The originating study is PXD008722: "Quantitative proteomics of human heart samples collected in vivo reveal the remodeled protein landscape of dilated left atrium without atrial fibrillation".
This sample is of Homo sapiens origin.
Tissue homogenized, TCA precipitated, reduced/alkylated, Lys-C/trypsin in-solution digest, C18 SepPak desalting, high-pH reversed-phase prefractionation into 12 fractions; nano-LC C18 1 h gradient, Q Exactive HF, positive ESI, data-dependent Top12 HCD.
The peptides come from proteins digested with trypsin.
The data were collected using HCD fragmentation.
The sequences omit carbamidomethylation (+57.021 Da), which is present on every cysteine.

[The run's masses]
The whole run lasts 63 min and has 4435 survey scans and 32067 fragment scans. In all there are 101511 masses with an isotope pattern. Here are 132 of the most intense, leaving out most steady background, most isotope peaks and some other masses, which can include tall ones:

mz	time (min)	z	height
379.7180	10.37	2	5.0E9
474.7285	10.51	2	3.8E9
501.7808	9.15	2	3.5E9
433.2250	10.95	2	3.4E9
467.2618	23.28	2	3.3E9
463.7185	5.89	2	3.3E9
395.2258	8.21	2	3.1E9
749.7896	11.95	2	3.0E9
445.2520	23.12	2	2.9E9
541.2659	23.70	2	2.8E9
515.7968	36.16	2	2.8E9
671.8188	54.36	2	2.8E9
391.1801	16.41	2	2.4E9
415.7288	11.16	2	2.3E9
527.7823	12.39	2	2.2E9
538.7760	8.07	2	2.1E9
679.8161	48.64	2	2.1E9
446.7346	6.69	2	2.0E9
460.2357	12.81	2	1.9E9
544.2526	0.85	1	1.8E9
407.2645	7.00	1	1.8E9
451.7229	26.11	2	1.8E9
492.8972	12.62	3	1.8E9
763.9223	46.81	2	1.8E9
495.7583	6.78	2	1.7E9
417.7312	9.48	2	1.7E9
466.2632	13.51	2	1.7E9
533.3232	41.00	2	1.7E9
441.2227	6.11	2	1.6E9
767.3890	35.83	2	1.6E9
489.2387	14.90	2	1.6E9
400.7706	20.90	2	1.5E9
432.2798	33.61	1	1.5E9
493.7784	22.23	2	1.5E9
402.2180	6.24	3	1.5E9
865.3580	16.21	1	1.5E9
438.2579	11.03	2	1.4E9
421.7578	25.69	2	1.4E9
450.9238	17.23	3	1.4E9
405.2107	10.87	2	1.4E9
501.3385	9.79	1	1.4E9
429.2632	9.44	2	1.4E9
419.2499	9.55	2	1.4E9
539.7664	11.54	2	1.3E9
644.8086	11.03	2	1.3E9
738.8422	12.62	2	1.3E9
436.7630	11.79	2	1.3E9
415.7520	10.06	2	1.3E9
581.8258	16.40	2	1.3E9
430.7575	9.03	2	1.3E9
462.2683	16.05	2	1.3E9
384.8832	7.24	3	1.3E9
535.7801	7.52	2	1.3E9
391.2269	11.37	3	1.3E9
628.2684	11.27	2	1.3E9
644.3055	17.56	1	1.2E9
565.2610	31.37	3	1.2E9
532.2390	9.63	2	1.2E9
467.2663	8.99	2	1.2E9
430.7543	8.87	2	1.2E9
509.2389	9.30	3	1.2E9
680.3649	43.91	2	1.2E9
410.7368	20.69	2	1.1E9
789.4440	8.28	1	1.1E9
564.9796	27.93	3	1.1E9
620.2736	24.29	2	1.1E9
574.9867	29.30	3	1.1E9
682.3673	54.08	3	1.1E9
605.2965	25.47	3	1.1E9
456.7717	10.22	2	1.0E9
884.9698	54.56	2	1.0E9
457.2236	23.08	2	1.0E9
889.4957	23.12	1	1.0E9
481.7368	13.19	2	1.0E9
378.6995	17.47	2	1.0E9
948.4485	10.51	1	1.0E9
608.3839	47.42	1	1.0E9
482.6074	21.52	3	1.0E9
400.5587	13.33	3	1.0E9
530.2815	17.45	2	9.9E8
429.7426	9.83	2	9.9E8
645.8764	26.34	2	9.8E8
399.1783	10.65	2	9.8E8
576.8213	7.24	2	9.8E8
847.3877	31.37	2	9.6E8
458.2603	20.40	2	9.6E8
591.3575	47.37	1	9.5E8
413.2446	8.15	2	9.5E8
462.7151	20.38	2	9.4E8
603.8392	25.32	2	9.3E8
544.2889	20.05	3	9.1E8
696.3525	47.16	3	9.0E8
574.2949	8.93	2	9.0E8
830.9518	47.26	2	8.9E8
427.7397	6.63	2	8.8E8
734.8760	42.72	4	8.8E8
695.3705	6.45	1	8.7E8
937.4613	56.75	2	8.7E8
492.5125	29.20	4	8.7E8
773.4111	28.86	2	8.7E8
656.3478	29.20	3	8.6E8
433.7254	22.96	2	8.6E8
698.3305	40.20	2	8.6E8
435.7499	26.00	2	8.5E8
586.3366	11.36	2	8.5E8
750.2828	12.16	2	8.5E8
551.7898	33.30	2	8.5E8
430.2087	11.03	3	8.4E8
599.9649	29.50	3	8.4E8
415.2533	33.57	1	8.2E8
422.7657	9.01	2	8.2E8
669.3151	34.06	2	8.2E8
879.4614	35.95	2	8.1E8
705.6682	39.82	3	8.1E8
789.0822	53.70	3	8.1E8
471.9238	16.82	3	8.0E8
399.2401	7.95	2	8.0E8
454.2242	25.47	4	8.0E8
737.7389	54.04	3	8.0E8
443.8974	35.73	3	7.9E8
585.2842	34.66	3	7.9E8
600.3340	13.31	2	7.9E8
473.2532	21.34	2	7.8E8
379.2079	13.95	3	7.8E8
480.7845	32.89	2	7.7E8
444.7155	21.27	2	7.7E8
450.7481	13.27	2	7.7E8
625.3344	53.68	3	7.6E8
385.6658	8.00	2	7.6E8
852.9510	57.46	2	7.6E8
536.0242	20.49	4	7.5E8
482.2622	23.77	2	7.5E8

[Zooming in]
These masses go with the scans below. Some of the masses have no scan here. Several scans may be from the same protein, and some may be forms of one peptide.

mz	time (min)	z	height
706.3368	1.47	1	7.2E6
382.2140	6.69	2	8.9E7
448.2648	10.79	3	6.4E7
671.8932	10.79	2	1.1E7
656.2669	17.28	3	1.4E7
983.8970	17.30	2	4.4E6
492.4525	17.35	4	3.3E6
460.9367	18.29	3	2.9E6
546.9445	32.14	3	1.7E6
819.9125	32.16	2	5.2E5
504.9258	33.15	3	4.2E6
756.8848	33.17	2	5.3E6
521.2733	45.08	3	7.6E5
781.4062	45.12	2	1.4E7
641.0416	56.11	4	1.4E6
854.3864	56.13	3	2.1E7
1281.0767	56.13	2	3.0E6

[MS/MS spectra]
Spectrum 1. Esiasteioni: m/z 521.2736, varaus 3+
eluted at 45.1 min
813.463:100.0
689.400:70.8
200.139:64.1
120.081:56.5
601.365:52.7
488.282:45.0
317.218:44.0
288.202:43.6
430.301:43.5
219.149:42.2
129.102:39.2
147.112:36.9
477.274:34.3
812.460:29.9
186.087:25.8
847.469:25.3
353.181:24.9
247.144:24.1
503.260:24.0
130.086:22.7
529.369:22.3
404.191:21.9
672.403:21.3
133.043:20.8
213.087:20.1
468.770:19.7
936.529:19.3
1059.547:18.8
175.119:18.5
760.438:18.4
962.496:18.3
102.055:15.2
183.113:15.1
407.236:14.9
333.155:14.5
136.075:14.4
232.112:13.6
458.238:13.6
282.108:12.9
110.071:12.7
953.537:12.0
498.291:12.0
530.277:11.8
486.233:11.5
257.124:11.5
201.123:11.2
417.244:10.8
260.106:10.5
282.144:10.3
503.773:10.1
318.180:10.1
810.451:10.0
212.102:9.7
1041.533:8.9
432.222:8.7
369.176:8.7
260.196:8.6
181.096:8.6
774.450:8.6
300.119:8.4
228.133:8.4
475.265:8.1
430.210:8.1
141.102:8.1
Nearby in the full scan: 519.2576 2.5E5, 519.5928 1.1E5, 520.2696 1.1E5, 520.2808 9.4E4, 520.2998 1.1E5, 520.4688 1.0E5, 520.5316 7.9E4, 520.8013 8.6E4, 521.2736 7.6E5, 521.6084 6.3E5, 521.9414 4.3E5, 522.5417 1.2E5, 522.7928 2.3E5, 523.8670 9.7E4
Candidate: VFANAPDSACVIGLK
Certainty: 0.99
Source protein: ATP-dependent 6-phosphofructokinase, liver type (PFKL, P17858)
Fragment ions:
813.463:100.0 = none
689.400:70.8 = y(6)
200.139:64.1 = none
120.081:56.5 = imm F
601.365:52.7 = none
488.282:45.0 = none
317.218:44.0 = y(3)
288.202:43.6 = none
430.301:43.5 = y(4)
219.149:42.2 = a(2)
129.102:39.2 = y(1)-H2O
147.112:36.9 = y(1)
477.274:34.3 = none
812.460:29.9 = none
186.087:25.8 = none
847.469:25.3 = y(8)
353.181:24.9 = none
247.144:24.1 = b(2)
503.260:24.0 = b(5)
130.086:22.7 = y(1)-NH3
529.369:22.3 = y(5)
404.191:21.9 = internal-FANA
672.403:21.3 = none
133.043:20.8 = imm C(cam)
213.087:20.1 = none
468.770:19.7 = none
936.529:19.3 = none
1059.547:18.8 = y(10)
175.119:18.5 = none
760.438:18.4 = y(7)
962.496:18.3 = y(9)
102.055:15.2 = none
183.113:15.1 = none
407.236:14.9 = none
333.155:14.5 = internal-FAN
136.075:14.4 = none
232.112:13.6 = none
458.238:13.6 = none
282.108:12.9 = internal-PDS-H2O
110.071:12.7 = none
953.537:12.0 = none
498.291:12.0 = none
530.277:11.8 = y(10)++
486.233:11.5 = b(5)-NH3
257.124:11.5 = internal-ANA
201.123:11.2 = none
417.244:10.8 = none
260.106:10.5 = none
282.144:10.3 = none
503.773:10.1 = none
318.180:10.1 = b(3)
810.451:10.0 = none
212.102:9.7 = none
1041.533:8.9 = y(10)-H2O
432.222:8.7 = b(4)
369.176:8.7 = none
260.196:8.6 = y(2)
181.096:8.6 = none
774.450:8.6 = none
300.119:8.4 = internal-PDS
228.133:8.4 = none
475.265:8.1 = a(5)
430.210:8.1 = internal-CVIG
141.102:8.1 = none

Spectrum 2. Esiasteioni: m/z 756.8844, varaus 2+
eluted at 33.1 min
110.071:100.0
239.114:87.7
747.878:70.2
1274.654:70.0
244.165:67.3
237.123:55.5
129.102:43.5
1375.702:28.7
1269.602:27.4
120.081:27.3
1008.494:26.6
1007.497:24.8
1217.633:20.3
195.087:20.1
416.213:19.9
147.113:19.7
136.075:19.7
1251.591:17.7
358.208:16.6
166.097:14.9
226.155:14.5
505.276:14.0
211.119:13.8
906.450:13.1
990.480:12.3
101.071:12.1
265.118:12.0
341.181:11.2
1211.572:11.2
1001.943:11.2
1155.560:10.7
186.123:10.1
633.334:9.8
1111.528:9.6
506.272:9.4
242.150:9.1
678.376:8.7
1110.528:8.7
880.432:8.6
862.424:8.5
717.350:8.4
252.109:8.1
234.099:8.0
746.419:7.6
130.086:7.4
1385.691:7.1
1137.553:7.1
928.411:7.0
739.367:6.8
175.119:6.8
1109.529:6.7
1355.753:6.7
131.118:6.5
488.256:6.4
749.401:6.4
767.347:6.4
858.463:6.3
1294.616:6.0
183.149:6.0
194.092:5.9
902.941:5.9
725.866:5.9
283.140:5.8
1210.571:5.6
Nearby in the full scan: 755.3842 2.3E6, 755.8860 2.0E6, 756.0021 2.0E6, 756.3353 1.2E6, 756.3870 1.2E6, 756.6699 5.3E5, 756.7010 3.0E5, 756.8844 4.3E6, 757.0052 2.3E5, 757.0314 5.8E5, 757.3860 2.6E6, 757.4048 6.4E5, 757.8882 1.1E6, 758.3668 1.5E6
Candidate: HTGPITCLQFNPK
Certainty: 0.99
Source protein: WD repeat-containing protein 82 (WDR82, Q6UXN9)
Fragment ions:
110.071:100.0 = imm H
239.114:87.7 = b(2)
747.878:70.2 = precursor-H2O++
1274.654:70.0 = y(11)
244.165:67.3 = y(2)
237.123:55.5 = none
129.102:43.5 = y(1)-H2O
1375.702:28.7 = y(12)
1269.602:27.4 = b(11)
120.081:27.3 = imm F
1008.494:26.6 = b(9)
1007.497:24.8 = y(8)
1217.633:20.3 = y(10)
195.087:20.1 = none
416.213:19.9 = none
147.113:19.7 = y(1)
136.075:19.7 = none
1251.591:17.7 = b(11)-H2O
358.208:16.6 = y(3)
166.097:14.9 = none
226.155:14.5 = y(2)-H2O
505.276:14.0 = y(4)
211.119:13.8 = a(2)
906.450:13.1 = y(7)
990.480:12.3 = b(9)-H2O
101.071:12.1 = imm Q
265.118:12.0 = none
341.181:11.2 = y(3)-NH3
1211.572:11.2 = none
1001.943:11.2 = none
1155.560:10.7 = b(10)
186.123:10.1 = none
633.334:9.8 = y(5)
1111.528:9.6 = none
506.272:9.4 = b(5)
242.150:9.1 = internal-LQ
678.376:8.7 = none
1110.528:8.7 = none
880.432:8.6 = b(8)
862.424:8.5 = b(8)-H2O
717.350:8.4 = none
252.109:8.1 = none
234.099:8.0 = none
746.419:7.6 = y(6)
130.086:7.4 = y(1)-NH3
1385.691:7.1 = none
1137.553:7.1 = b(10)-H2O
928.411:7.0 = none
739.367:6.8 = none
175.119:6.8 = none
1109.529:6.7 = none
1355.753:6.7 = none
131.118:6.5 = none
488.256:6.4 = b(5)-H2O
749.401:6.4 = none
767.347:6.4 = b(7)
858.463:6.3 = none
1294.616:6.0 = none
183.149:6.0 = none
194.092:5.9 = none
902.941:5.9 = none
725.866:5.9 = none
283.140:5.8 = none
1210.571:5.6 = none

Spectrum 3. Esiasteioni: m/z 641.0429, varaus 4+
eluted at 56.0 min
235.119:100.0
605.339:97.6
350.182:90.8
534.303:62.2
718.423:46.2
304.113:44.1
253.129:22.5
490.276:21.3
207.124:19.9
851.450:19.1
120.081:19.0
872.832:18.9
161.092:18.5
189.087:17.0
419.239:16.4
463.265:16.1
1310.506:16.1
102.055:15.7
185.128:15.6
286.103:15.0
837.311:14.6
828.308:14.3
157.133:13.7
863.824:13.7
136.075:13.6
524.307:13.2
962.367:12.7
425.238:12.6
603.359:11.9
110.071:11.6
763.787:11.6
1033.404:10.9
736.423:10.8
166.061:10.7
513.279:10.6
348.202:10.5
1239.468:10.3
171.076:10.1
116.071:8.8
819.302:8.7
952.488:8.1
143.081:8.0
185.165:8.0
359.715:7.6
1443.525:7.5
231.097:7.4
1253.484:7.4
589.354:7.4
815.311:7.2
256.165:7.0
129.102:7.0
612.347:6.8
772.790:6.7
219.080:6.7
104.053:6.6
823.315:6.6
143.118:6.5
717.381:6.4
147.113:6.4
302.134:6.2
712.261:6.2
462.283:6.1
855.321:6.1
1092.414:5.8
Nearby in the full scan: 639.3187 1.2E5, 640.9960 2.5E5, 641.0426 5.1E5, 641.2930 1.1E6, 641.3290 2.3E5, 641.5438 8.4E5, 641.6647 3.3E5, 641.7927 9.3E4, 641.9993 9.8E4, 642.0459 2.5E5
Candidate: TSDMGGYATCHDFTEAVIAALPHP
Certainty: 0.99
Source protein: Isoform A of Isocitrate dehydrogenase [NAD] subunit beta, mitochondrial (IDH3B, O43837-2)
Fragment ions:
235.119:100.0 = y(2)-H2O
605.339:97.6 = y(6)
350.182:90.8 = y(3)
534.303:62.2 = y(5)
718.423:46.2 = y(7)
304.113:44.1 = b(3)
253.129:22.5 = y(2)
490.276:21.3 = none
207.124:19.9 = none
851.450:19.1 = none
120.081:19.0 = imm F
872.832:18.9 = b(16)++
161.092:18.5 = a(2)
189.087:17.0 = b(2)
419.239:16.4 = internal-ALPH
463.265:16.1 = y(4)
1310.506:16.1 = none
102.055:15.7 = imm E
185.128:15.6 = internal-IA
286.103:15.0 = b(3)-H2O
837.311:14.6 = b(15)++
828.308:14.3 = b(15)-H2O++
157.133:13.7 = internal-IA-CO
863.824:13.7 = b(16)-H2O++
136.075:13.6 = imm Y
524.307:13.2 = none
962.367:12.7 = none
425.238:12.6 = none
603.359:11.9 = none
110.071:11.6 = imm H
763.787:11.6 = b(14)-H2O++
1033.404:10.9 = none
736.423:10.8 = none
166.061:10.7 = none
513.279:10.6 = none
348.202:10.5 = internal-LPH
1239.468:10.3 = none
171.076:10.1 = b(2)-H2O
116.071:8.8 = y(1)
819.302:8.7 = none
952.488:8.1 = none
143.081:8.0 = internal-AA
185.165:8.0 = none
359.715:7.6 = y(7)++
1443.525:7.5 = b(13)
231.097:7.4 = internal-TE
1253.484:7.4 = none
589.354:7.4 = none
815.311:7.2 = none
256.165:7.0 = internal-IAA
129.102:7.0 = none
612.347:6.8 = none
772.790:6.7 = b(14)++
219.080:6.7 = none
104.053:6.6 = imm M
823.315:6.6 = none
143.118:6.5 = none
717.381:6.4 = none
147.113:6.4 = none
302.134:6.2 = internal-TEA
712.261:6.2 = b(7)
462.283:6.1 = none
855.321:6.1 = none
1092.414:5.8 = none

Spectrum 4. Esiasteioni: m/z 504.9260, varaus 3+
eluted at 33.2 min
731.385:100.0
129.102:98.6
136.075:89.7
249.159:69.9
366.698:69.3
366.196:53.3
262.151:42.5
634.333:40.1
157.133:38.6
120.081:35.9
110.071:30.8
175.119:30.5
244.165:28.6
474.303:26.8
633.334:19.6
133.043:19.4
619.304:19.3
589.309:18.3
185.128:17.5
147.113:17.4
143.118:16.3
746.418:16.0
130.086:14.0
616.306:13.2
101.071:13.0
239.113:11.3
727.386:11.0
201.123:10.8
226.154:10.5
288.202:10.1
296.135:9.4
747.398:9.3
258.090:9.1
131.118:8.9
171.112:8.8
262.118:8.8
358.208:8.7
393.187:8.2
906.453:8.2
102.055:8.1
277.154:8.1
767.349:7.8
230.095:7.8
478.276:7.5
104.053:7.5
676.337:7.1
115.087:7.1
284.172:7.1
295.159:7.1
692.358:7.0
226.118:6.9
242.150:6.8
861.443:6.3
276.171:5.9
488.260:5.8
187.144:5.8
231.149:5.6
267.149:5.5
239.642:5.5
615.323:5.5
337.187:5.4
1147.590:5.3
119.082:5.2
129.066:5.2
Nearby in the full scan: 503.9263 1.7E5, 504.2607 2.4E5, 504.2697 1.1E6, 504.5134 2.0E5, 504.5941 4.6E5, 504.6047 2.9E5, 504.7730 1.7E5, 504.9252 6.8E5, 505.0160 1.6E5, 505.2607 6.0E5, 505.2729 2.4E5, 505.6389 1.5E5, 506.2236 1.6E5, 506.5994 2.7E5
Same neutral mass as scan 2, in a different charge state and at about the same time. Recurring here: that scan's b(2), b(7), y(1), y(2), y(3), y(5), y(6) and y(7).
Candidate: HTGPITCLQFNPK
Certainty: 0.99
Source protein: WD repeat-containing protein 82 (WDR82, Q6UXN9)
Fragment ions:
731.385:100.0 = none
129.102:98.6 = y(1)-H2O
136.075:89.7 = none
249.159:69.9 = none
366.698:69.3 = none
366.196:53.3 = none
262.151:42.5 = none
634.333:40.1 = none
157.133:38.6 = none
120.081:35.9 = imm F
110.071:30.8 = imm H
175.119:30.5 = none
244.165:28.6 = y(2)
474.303:26.8 = none
633.334:19.6 = y(5)
133.043:19.4 = imm C(cam)
619.304:19.3 = none
589.309:18.3 = b(6)-H2O
185.128:17.5 = none
147.113:17.4 = y(1)
143.118:16.3 = none
746.418:16.0 = y(6)
130.086:14.0 = y(1)-NH3
616.306:13.2 = y(5)-NH3
101.071:13.0 = imm Q
239.113:11.3 = b(2)
727.386:11.0 = none
201.123:10.8 = none
226.154:10.5 = y(2)-H2O
288.202:10.1 = none
296.135:9.4 = b(3)
747.398:9.3 = none
258.090:9.1 = none
131.118:8.9 = none
171.112:8.8 = none
262.118:8.8 = none
358.208:8.7 = y(3)
393.187:8.2 = b(4)
906.453:8.2 = y(7)
102.055:8.1 = none
277.154:8.1 = none
767.349:7.8 = b(7)
230.095:7.8 = none
478.276:7.5 = none
104.053:7.5 = none
676.337:7.1 = none
115.087:7.1 = none
284.172:7.1 = none
295.159:7.1 = b(6)-H2O++
692.358:7.0 = none
226.118:6.9 = none
242.150:6.8 = none
861.443:6.3 = none
276.171:5.9 = none
488.260:5.8 = b(5)-H2O
187.144:5.8 = none
231.149:5.6 = none
267.149:5.5 = none
239.642:5.5 = none
615.323:5.5 = none
337.187:5.4 = none
1147.590:5.3 = none
119.082:5.2 = none
129.066:5.2 = none

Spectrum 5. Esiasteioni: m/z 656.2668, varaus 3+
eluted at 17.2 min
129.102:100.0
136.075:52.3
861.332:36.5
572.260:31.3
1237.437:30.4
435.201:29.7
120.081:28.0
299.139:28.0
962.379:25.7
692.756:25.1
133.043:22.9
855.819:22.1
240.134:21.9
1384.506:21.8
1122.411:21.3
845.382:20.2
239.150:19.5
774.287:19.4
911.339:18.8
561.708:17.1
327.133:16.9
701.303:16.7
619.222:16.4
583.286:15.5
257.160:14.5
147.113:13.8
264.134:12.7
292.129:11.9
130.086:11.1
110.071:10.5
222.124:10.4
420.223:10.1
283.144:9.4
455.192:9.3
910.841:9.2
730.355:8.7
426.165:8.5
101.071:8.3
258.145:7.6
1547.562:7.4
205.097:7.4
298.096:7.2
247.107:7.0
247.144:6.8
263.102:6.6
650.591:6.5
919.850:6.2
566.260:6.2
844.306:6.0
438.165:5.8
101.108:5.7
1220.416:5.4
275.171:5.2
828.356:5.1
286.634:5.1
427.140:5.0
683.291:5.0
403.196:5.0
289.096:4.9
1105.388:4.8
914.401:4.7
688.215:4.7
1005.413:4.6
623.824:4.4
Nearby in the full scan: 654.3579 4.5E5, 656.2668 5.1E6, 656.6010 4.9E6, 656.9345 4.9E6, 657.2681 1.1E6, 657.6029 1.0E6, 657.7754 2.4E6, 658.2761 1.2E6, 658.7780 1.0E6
Candidate: KQYYFDCTCEHCQK
Certainty: 0.99
Source protein: Histone-lysine N-methyltransferase SMYD1 (SMYD1, Q8NB12)
Fragment ions:
129.102:100.0 = y(1)-H2O
136.075:52.3 = imm Y
861.332:36.5 = y(6)
572.260:31.3 = y(4)
1237.437:30.4 = y(9)
435.201:29.7 = y(3)
120.081:28.0 = b(2)-H2O++
299.139:28.0 = internal-YY-CO
962.379:25.7 = y(7)
692.756:25.1 = y(10)++
133.043:22.9 = imm C(cam)
855.819:22.1 = y(12)++
240.134:21.9 = b(2)-NH3
1384.506:21.8 = y(10)
1122.411:21.3 = y(8)
845.382:20.2 = b(6)
239.150:19.5 = b(2)-H2O
774.287:19.4 = y(11)++
911.339:18.8 = y(13)-NH3++
561.708:17.1 = y(8)++
327.133:16.9 = internal-YY
701.303:16.7 = y(5)
619.222:16.4 = y(9)++
583.286:15.5 = b(4)
257.160:14.5 = b(2)
147.113:13.8 = y(1)
264.134:12.7 = internal-QY-CO
292.129:11.9 = internal-QY
130.086:11.1 = y(1)-NH3
110.071:10.5 = imm H
222.124:10.4 = none
420.223:10.1 = b(3)
283.144:9.4 = b(4)-H2O++
455.192:9.3 = internal-QYY
910.841:9.2 = b(13)++
730.355:8.7 = b(5)
426.165:8.5 = internal-YFD
101.071:8.3 = imm Q
258.145:7.6 = y(2)-NH3
1547.562:7.4 = y(11)
205.097:7.4 = none
298.096:7.2 = internal-HC
247.107:7.0 = none
247.144:6.8 = none
263.102:6.6 = internal-FD
650.591:6.5 = precursor-NH3+++
919.850:6.2 = y(13)++
566.260:6.2 = b(4)-NH3
844.306:6.0 = y(6)-NH3
438.165:5.8 = none
101.108:5.7 = a(1)
1220.416:5.4 = y(9)-NH3
275.171:5.2 = y(2)
828.356:5.1 = b(6)-NH3
286.634:5.1 = y(4)++
427.140:5.0 = internal-CEH
683.291:5.0 = y(5)-H2O
403.196:5.0 = b(3)-NH3
289.096:4.9 = internal-CQ
1105.388:4.8 = y(8)-NH3
914.401:4.7 = none
688.215:4.7 = none
1005.413:4.6 = b(7)
623.824:4.4 = none

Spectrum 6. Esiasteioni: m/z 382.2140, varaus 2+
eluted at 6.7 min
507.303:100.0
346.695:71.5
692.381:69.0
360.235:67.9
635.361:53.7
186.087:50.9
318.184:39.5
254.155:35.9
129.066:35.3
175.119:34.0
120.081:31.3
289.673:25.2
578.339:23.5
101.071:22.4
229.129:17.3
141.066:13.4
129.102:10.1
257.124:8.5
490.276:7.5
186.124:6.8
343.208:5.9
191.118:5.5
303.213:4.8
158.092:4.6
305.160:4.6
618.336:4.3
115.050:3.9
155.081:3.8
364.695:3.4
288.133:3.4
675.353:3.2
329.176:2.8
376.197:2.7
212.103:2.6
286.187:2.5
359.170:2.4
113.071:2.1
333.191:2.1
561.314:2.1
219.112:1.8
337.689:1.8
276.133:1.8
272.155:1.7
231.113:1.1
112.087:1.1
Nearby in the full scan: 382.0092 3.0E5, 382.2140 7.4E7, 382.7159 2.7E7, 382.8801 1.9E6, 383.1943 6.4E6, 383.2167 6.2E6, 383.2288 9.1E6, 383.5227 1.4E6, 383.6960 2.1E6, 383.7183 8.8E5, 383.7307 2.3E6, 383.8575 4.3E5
Candidate: AGGAFGKR
Certainty: 0.99
Source protein: ATPase inhibitor, mitochondrial (ATP5IF1, Q9UII2)
Fragment ions:
507.303:100.0 = y(4)
346.695:71.5 = y(7)++
692.381:69.0 = y(7)
360.235:67.9 = y(3)
635.361:53.7 = y(6)
186.087:50.9 = b(3)
318.184:39.5 = y(6)++
254.155:35.9 = y(4)++
129.066:35.3 = b(2)
175.119:34.0 = y(1)
120.081:31.3 = imm F
289.673:25.2 = y(5)++
578.339:23.5 = y(5)
101.071:22.4 = a(2)
229.129:17.3 = a(4)
141.066:13.4 = none
129.102:10.1 = none
257.124:8.5 = b(4)
490.276:7.5 = y(4)-NH3
186.124:6.8 = internal-GK
343.208:5.9 = y(3)-NH3
191.118:5.5 = internal-AF-CO
303.213:4.8 = y(2)
158.092:4.6 = a(3)
305.160:4.6 = none
618.336:4.3 = y(6)-NH3
115.050:3.9 = internal-GG
155.081:3.8 = none
364.695:3.4 = none
288.133:3.4 = none
675.353:3.2 = y(7)-NH3
329.176:2.8 = none
376.197:2.7 = none
212.103:2.6 = none
286.187:2.5 = y(2)-NH3
359.170:2.4 = none
113.071:2.1 = none
333.191:2.1 = internal-FGK
561.314:2.1 = y(5)-NH3
219.112:1.8 = internal-AF
337.689:1.8 = none
276.133:1.8 = internal-GAF
272.155:1.7 = none
231.113:1.1 = none
112.087:1.1 = imm R-NH3

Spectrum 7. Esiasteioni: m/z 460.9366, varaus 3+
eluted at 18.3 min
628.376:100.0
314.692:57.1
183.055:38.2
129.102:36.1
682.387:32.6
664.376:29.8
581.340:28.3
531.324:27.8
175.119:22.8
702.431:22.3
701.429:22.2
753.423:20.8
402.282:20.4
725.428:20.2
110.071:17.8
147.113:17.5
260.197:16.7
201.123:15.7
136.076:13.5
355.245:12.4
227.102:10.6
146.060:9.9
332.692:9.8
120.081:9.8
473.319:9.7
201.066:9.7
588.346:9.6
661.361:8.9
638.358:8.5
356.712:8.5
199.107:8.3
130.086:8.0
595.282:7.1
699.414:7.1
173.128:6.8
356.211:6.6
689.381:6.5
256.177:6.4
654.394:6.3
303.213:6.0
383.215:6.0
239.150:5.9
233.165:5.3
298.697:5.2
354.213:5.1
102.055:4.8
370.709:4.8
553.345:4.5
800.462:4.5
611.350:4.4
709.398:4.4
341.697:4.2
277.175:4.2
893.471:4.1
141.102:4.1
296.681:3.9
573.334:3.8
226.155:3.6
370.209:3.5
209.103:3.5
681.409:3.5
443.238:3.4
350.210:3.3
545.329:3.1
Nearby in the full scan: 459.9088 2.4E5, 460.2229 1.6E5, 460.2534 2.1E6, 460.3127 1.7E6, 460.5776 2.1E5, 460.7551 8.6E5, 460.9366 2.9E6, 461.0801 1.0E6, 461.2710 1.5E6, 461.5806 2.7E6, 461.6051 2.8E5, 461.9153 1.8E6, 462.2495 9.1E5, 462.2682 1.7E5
Candidate: VRVPETAPEVKR
Certainty: 0.99
Source protein: E3 ubiquitin-protein ligase UBR3 (UBR3, Q6ZT12)
Fragment ions:
628.376:100.0 = y(5)
314.692:57.1 = y(5)++
183.055:38.2 = none
129.102:36.1 = none
682.387:32.6 = b(6)
664.376:29.8 = b(6)-H2O
581.340:28.3 = b(5)
531.324:27.8 = y(4)
175.119:22.8 = y(1)
702.431:22.3 = none
701.429:22.2 = none
753.423:20.8 = b(7)
402.282:20.4 = y(3)
725.428:20.2 = a(7)
110.071:17.8 = none
147.113:17.5 = none
260.197:16.7 = none
201.123:15.7 = none
136.076:13.5 = none
355.245:12.4 = b(3)
227.102:10.6 = internal-PE
146.060:9.9 = none
332.692:9.8 = b(6)-H2O++
120.081:9.8 = b(2)-NH3++
473.319:9.7 = none
201.066:9.7 = none
588.346:9.6 = none
661.361:8.9 = none
638.358:8.5 = none
356.712:8.5 = none
199.107:8.3 = internal-PE-CO
130.086:8.0 = none
595.282:7.1 = none
699.414:7.1 = y(6)
173.128:6.8 = none
356.211:6.6 = none
689.381:6.5 = none
256.177:6.4 = b(2)
654.394:6.3 = a(6)
303.213:6.0 = y(2)
383.215:6.0 = none
239.150:5.9 = b(2)-NH3
233.165:5.3 = none
298.697:5.2 = none
354.213:5.1 = none
102.055:4.8 = imm E
370.709:4.8 = none
553.345:4.5 = a(5)
800.462:4.5 = y(7)
611.350:4.4 = y(5)-NH3
709.398:4.4 = none
341.697:4.2 = b(6)++
277.175:4.2 = none
893.471:4.1 = none
141.102:4.1 = none
296.681:3.9 = none
573.334:3.8 = none
226.155:3.6 = none
370.209:3.5 = none
209.103:3.5 = none
681.409:3.5 = y(6)-H2O
443.238:3.4 = none
350.210:3.3 = y(6)++
545.329:3.1 = none

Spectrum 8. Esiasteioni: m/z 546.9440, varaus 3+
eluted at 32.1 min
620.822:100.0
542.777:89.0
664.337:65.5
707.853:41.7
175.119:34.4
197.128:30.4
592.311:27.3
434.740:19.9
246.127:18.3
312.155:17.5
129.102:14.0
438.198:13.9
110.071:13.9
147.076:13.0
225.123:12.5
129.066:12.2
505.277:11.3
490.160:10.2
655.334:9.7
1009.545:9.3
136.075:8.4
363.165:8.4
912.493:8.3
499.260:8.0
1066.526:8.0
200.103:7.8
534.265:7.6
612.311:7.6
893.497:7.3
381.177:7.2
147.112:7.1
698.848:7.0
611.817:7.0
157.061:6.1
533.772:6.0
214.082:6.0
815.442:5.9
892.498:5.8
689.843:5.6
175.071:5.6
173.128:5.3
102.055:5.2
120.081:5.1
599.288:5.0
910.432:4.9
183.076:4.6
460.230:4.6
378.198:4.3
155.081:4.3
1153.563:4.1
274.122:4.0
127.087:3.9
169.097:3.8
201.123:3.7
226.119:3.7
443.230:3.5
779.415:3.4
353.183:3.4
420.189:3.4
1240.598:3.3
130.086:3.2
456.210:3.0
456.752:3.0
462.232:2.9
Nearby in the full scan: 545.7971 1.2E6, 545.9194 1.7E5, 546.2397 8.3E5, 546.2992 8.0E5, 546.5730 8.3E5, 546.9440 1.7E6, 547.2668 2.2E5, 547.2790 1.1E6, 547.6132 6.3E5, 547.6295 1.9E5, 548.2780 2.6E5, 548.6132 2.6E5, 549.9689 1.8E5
Candidate: (-17.03)-QLSSGVSEIRHTADR
Certainty: 0.99
Source protein: Heat shock protein beta-1 (HSPB1, P04792)
Fragment ions:
620.822:100.0 = y(11)++
542.777:89.0 = y(9)++
664.337:65.5 = y(12)++
707.853:41.7 = y(13)++
175.119:34.4 = y(1)
197.128:30.4 = a(2)
592.311:27.3 = y(10)++
434.740:19.9 = y(7)++
246.127:18.3 = none
312.155:17.5 = b(3)
129.102:14.0 = none
438.198:13.9 = b(5)-H2O
110.071:13.9 = imm H
147.076:13.0 = internal-SS-CO
225.123:12.5 = b(2)
129.066:12.2 = none
505.277:11.3 = none
490.160:10.2 = none
655.334:9.7 = y(12)-H2O++
1009.545:9.3 = none
136.075:8.4 = none
363.165:8.4 = none
912.493:8.3 = none
499.260:8.0 = y(8)++
1066.526:8.0 = none
200.103:7.8 = none
534.265:7.6 = y(9)-NH3++
612.311:7.6 = y(11)-NH3++
893.497:7.3 = none
381.177:7.2 = b(4)-H2O
147.112:7.1 = none
698.848:7.0 = y(13)-H2O++
611.817:7.0 = y(11)-H2O++
157.061:6.1 = internal-SS-H2O
533.772:6.0 = y(9)-H2O++
214.082:6.0 = none
815.442:5.9 = none
892.498:5.8 = none
689.843:5.6 = none
175.071:5.6 = internal-SS
173.128:5.3 = internal-LS-CO
102.055:5.2 = imm E
120.081:5.1 = none
599.288:5.0 = y(5)
910.432:4.9 = none
183.076:4.6 = none
460.230:4.6 = none
378.198:4.3 = y(6)++
155.081:4.3 = none
1153.563:4.1 = none
274.122:4.0 = none
127.087:3.9 = none
169.097:3.8 = none
201.123:3.7 = internal-LS
226.119:3.7 = none
443.230:3.5 = y(12)+++
779.415:3.4 = none
353.183:3.4 = none
420.189:3.4 = none
1240.598:3.3 = none
130.086:3.2 = none
456.210:3.0 = b(5)
456.752:3.0 = none
462.232:2.9 = y(4)

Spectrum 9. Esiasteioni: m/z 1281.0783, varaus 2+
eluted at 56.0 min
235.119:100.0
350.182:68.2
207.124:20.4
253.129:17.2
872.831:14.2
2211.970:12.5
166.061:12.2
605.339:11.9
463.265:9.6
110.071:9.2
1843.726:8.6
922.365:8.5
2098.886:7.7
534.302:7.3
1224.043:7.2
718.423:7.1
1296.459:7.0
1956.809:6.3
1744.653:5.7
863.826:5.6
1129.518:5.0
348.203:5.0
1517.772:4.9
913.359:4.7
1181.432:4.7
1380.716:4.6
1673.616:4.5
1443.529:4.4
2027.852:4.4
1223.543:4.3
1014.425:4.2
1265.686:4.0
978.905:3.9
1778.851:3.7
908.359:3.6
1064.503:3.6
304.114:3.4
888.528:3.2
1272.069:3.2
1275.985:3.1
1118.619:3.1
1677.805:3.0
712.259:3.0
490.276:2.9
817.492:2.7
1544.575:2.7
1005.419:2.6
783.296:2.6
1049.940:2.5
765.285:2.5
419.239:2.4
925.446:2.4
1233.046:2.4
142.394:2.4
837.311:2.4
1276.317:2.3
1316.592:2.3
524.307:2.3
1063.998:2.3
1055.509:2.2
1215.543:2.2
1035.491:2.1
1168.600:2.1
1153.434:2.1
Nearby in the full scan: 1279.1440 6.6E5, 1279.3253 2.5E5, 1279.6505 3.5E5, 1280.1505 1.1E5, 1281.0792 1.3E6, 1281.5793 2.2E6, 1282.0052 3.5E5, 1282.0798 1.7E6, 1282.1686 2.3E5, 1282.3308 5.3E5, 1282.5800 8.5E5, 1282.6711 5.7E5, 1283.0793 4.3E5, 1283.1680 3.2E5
The same neutral mass as scan 3, at another charge and at about the same time. The peaks in common include that scan's b(15)++, b(16)++, y(2), y(3), y(4), y(5), y(6) and y(7).
Candidate: TSDMGGYATCHDFTEAVIAALPHP
Certainty: 0.99
Source protein: Isoform A of Isocitrate dehydrogenase [NAD] subunit beta, mitochondrial (IDH3B, O43837-2)
Fragment ions:
235.119:100.0 = y(2)-H2O
350.182:68.2 = y(3)
207.124:20.4 = none
253.129:17.2 = y(2)
872.831:14.2 = b(16)++
2211.970:12.5 = b(21)
166.061:12.2 = none
605.339:11.9 = y(6)
463.265:9.6 = y(4)
110.071:9.2 = imm H
1843.726:8.6 = b(17)
922.365:8.5 = b(17)++
2098.886:7.7 = b(20)
534.302:7.3 = y(5)
1224.043:7.2 = b(23)++ M+1
718.423:7.1 = y(7)
1296.459:7.0 = b(12)
1956.809:6.3 = b(18)
1744.653:5.7 = b(16)
863.826:5.6 = b(16)-H2O++
1129.518:5.0 = y(21)++
348.203:5.0 = internal-LPH
1517.772:4.9 = y(14)
913.359:4.7 = b(17)-H2O++
1181.432:4.7 = b(11)
1380.716:4.6 = y(13)
1673.616:4.5 = b(15)
1443.529:4.4 = b(13)
2027.852:4.4 = b(19)
1223.543:4.3 = b(23)++
1014.425:4.2 = b(19)++
1265.686:4.0 = y(12)
978.905:3.9 = b(18)++
1778.851:3.7 = y(16)
908.359:3.6 = none
1064.503:3.6 = y(20)++ M+1
304.114:3.4 = b(3)
888.528:3.2 = y(9)
1272.069:3.2 = precursor-H2O++
1275.985:3.1 = none
1118.619:3.1 = y(11)
1677.805:3.0 = y(15)
712.259:3.0 = b(7)
490.276:2.9 = none
817.492:2.7 = y(8)
1544.575:2.7 = b(14)
1005.419:2.6 = b(19)-H2O++
783.296:2.6 = b(8)
1049.940:2.5 = b(20)++
765.285:2.5 = b(8)-H2O
419.239:2.4 = internal-ALPH
925.446:2.4 = y(17)++
1233.046:2.4 = none
142.394:2.4 = none
837.311:2.4 = b(15)++
1276.317:2.3 = none
1316.592:2.3 = none
524.307:2.3 = none
1063.998:2.3 = y(20)++
1055.509:2.2 = none
1215.543:2.2 = none
1035.491:2.1 = y(19)++
1168.600:2.1 = none
1153.434:2.1 = a(11)

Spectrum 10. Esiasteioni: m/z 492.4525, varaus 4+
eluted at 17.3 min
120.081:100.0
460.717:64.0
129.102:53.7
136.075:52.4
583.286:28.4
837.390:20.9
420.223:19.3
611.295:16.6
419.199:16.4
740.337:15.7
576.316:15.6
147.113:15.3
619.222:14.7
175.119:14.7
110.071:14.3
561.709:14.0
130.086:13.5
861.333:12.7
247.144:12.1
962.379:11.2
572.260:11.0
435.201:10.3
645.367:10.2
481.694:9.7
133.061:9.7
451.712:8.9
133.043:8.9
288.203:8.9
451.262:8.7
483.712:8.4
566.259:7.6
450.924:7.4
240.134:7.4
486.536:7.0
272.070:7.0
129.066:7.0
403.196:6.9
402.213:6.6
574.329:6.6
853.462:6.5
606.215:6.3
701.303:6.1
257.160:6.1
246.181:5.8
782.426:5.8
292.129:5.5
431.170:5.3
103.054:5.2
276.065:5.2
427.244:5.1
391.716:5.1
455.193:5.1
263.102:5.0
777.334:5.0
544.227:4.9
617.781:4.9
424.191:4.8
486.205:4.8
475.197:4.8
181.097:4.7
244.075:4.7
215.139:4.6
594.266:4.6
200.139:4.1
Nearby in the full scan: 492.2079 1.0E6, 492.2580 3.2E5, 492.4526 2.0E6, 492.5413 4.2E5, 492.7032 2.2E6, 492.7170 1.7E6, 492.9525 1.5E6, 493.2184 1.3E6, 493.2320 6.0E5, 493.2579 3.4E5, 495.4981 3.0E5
Same neutral mass as scan 5, in a different charge state and at about the same time. Recurring here: that scan's y(1), y(3), y(4), y(5), y(6), y(7), y(8)++ and y(9)++.
Candidate: KQYYFDCTCEHCQK
Certainty: 0.99
Source protein: Histone-lysine N-methyltransferase SMYD1 (SMYD1, Q8NB12)
Fragment ions:
120.081:100.0 = b(2)-H2O++
460.717:64.0 = none
129.102:53.7 = y(1)-H2O
136.075:52.4 = imm Y
583.286:28.4 = b(4)
837.390:20.9 = none
420.223:19.3 = b(3)
611.295:16.6 = none
419.199:16.4 = none
740.337:15.7 = none
576.316:15.6 = none
147.113:15.3 = y(1)
619.222:14.7 = y(9)++
175.119:14.7 = none
110.071:14.3 = imm H
561.709:14.0 = y(8)++
130.086:13.5 = y(1)-NH3
861.333:12.7 = y(6)
247.144:12.1 = none
962.379:11.2 = y(7)
572.260:11.0 = y(4)
435.201:10.3 = y(3)
645.367:10.2 = none
481.694:9.7 = y(7)++
133.061:9.7 = none
451.712:8.9 = none
133.043:8.9 = imm C(cam)
288.203:8.9 = none
451.262:8.7 = none
483.712:8.4 = none
566.259:7.6 = b(4)-NH3
450.924:7.4 = none
240.134:7.4 = b(2)-NH3
486.536:7.0 = none
272.070:7.0 = none
129.066:7.0 = none
403.196:6.9 = b(3)-NH3
402.213:6.6 = b(3)-H2O
574.329:6.6 = none
853.462:6.5 = none
606.215:6.3 = none
701.303:6.1 = y(5)
257.160:6.1 = b(2)
246.181:5.8 = none
782.426:5.8 = none
292.129:5.5 = internal-QY
431.170:5.3 = y(6)++
103.054:5.2 = none
276.065:5.2 = internal-DC
427.244:5.1 = none
391.716:5.1 = none
455.193:5.1 = internal-QYY
263.102:5.0 = internal-FD
777.334:5.0 = none
544.227:4.9 = none
617.781:4.9 = none
424.191:4.8 = none
486.205:4.8 = none
475.197:4.8 = none
181.097:4.7 = none
244.075:4.7 = none
215.139:4.6 = none
594.266:4.6 = none
200.139:4.1 = none

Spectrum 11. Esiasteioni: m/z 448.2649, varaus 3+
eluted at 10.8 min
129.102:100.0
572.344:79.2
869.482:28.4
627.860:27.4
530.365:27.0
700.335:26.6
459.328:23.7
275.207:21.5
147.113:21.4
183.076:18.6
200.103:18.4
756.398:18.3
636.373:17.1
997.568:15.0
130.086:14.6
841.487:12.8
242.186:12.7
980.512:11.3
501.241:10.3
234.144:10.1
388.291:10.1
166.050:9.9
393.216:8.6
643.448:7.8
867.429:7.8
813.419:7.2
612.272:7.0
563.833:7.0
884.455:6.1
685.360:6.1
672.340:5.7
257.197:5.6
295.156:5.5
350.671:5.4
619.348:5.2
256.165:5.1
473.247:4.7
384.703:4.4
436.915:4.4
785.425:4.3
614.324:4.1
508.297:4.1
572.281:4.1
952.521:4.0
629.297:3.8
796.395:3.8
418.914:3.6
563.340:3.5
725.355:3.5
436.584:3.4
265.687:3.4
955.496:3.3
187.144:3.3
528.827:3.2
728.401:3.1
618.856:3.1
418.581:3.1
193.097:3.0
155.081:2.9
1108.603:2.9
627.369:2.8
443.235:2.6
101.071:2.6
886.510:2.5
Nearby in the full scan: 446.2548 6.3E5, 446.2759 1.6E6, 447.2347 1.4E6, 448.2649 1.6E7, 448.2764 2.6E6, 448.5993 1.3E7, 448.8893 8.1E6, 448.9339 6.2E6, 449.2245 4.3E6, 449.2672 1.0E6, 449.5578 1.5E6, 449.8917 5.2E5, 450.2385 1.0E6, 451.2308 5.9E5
Candidate: AQSREQLAALKK
Certainty: 0.99
Source protein: ATPase inhibitor, mitochondrial (ATP5IF1, Q9UII2)
Fragment ions:
129.102:100.0 = y(1)-H2O
572.344:79.2 = y(10)++
869.482:28.4 = none
627.860:27.4 = y(11)-NH3++
530.365:27.0 = y(5)
700.335:26.6 = b(6)
459.328:23.7 = y(4)
275.207:21.5 = y(2)
147.113:21.4 = y(1)
183.076:18.6 = b(2)-NH3
200.103:18.4 = b(2)
756.398:18.3 = none
636.373:17.1 = y(11)++
997.568:15.0 = none
130.086:14.6 = y(1)-NH3
841.487:12.8 = none
242.186:12.7 = internal-LK
980.512:11.3 = none
501.241:10.3 = internal-QSRE
234.144:10.1 = none
388.291:10.1 = y(3)
166.050:9.9 = none
393.216:8.6 = none
643.448:7.8 = y(6)
867.429:7.8 = b(8)-NH3
813.419:7.2 = b(7)
612.272:7.0 = none
563.833:7.0 = y(10)-NH3++
884.455:6.1 = b(8)
685.360:6.1 = none
672.340:5.7 = a(6)
257.197:5.6 = y(2)-H2O
295.156:5.5 = none
350.671:5.4 = b(6)++
619.348:5.2 = none
256.165:5.1 = internal-LAA
473.247:4.7 = none
384.703:4.4 = none
436.915:4.4 = none
785.425:4.3 = a(7)
614.324:4.1 = none
508.297:4.1 = none
572.281:4.1 = b(5)
952.521:4.0 = none
629.297:3.8 = none
796.395:3.8 = b(7)-NH3
418.914:3.6 = none
563.340:3.5 = y(10)-H2O++
725.355:3.5 = none
436.584:3.4 = none
265.687:3.4 = y(5)++
955.496:3.3 = b(9)
187.144:3.3 = none
528.827:3.2 = y(9)++
728.401:3.1 = none
618.856:3.1 = none
418.581:3.1 = none
193.097:3.0 = none
155.081:2.9 = none
1108.603:2.9 = none
627.369:2.8 = y(11)-H2O++
443.235:2.6 = b(4)
101.071:2.6 = imm Q
886.510:2.5 = none

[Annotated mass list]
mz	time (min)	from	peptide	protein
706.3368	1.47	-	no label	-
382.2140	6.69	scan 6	AGGAFGKR	ATP5IF1
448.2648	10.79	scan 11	AQSREQLAALKK	ATP5IF1
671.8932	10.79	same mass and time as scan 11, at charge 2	AQSREQLAALKK	ATP5IF1
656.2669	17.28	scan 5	KQYYFDCTCEHCQK	SMYD1
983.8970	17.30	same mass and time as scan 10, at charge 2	KQYYFDCTCEHCQK	SMYD1
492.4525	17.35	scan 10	KQYYFDCTCEHCQK	SMYD1
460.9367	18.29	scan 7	VRVPETAPEVKR	UBR3
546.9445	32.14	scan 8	(-17.03)-QLSSGVSEIRHTADR	HSPB1
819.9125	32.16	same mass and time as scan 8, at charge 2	(-17.03)-QLSSGVSEIRHTADR	HSPB1
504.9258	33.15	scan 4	HTGPITCLQFNPK	WDR82
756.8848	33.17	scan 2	HTGPITCLQFNPK	WDR82
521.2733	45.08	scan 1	VFANAPDSACVIGLK	PFKL
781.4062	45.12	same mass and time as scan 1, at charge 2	VFANAPDSACVIGLK	PFKL
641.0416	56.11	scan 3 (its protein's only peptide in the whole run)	TSDMGGYATCHDFTEAVIAALPHP	IDH3B (rests on one peptide)
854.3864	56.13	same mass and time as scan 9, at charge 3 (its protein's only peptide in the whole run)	TSDMGGYATCHDFTEAVIAALPHP	IDH3B (rests on one peptide)
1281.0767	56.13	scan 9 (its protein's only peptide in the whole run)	TSDMGGYATCHDFTEAVIAALPHP	IDH3B (rests on one peptide)

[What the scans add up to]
- Scans 6 and 11: 2 peptides of ATPase inhibitor, mitochondrial (ATP5IF1, Q9UII2). These scans cover residues 43-50 and 61-72 of its 106 residues.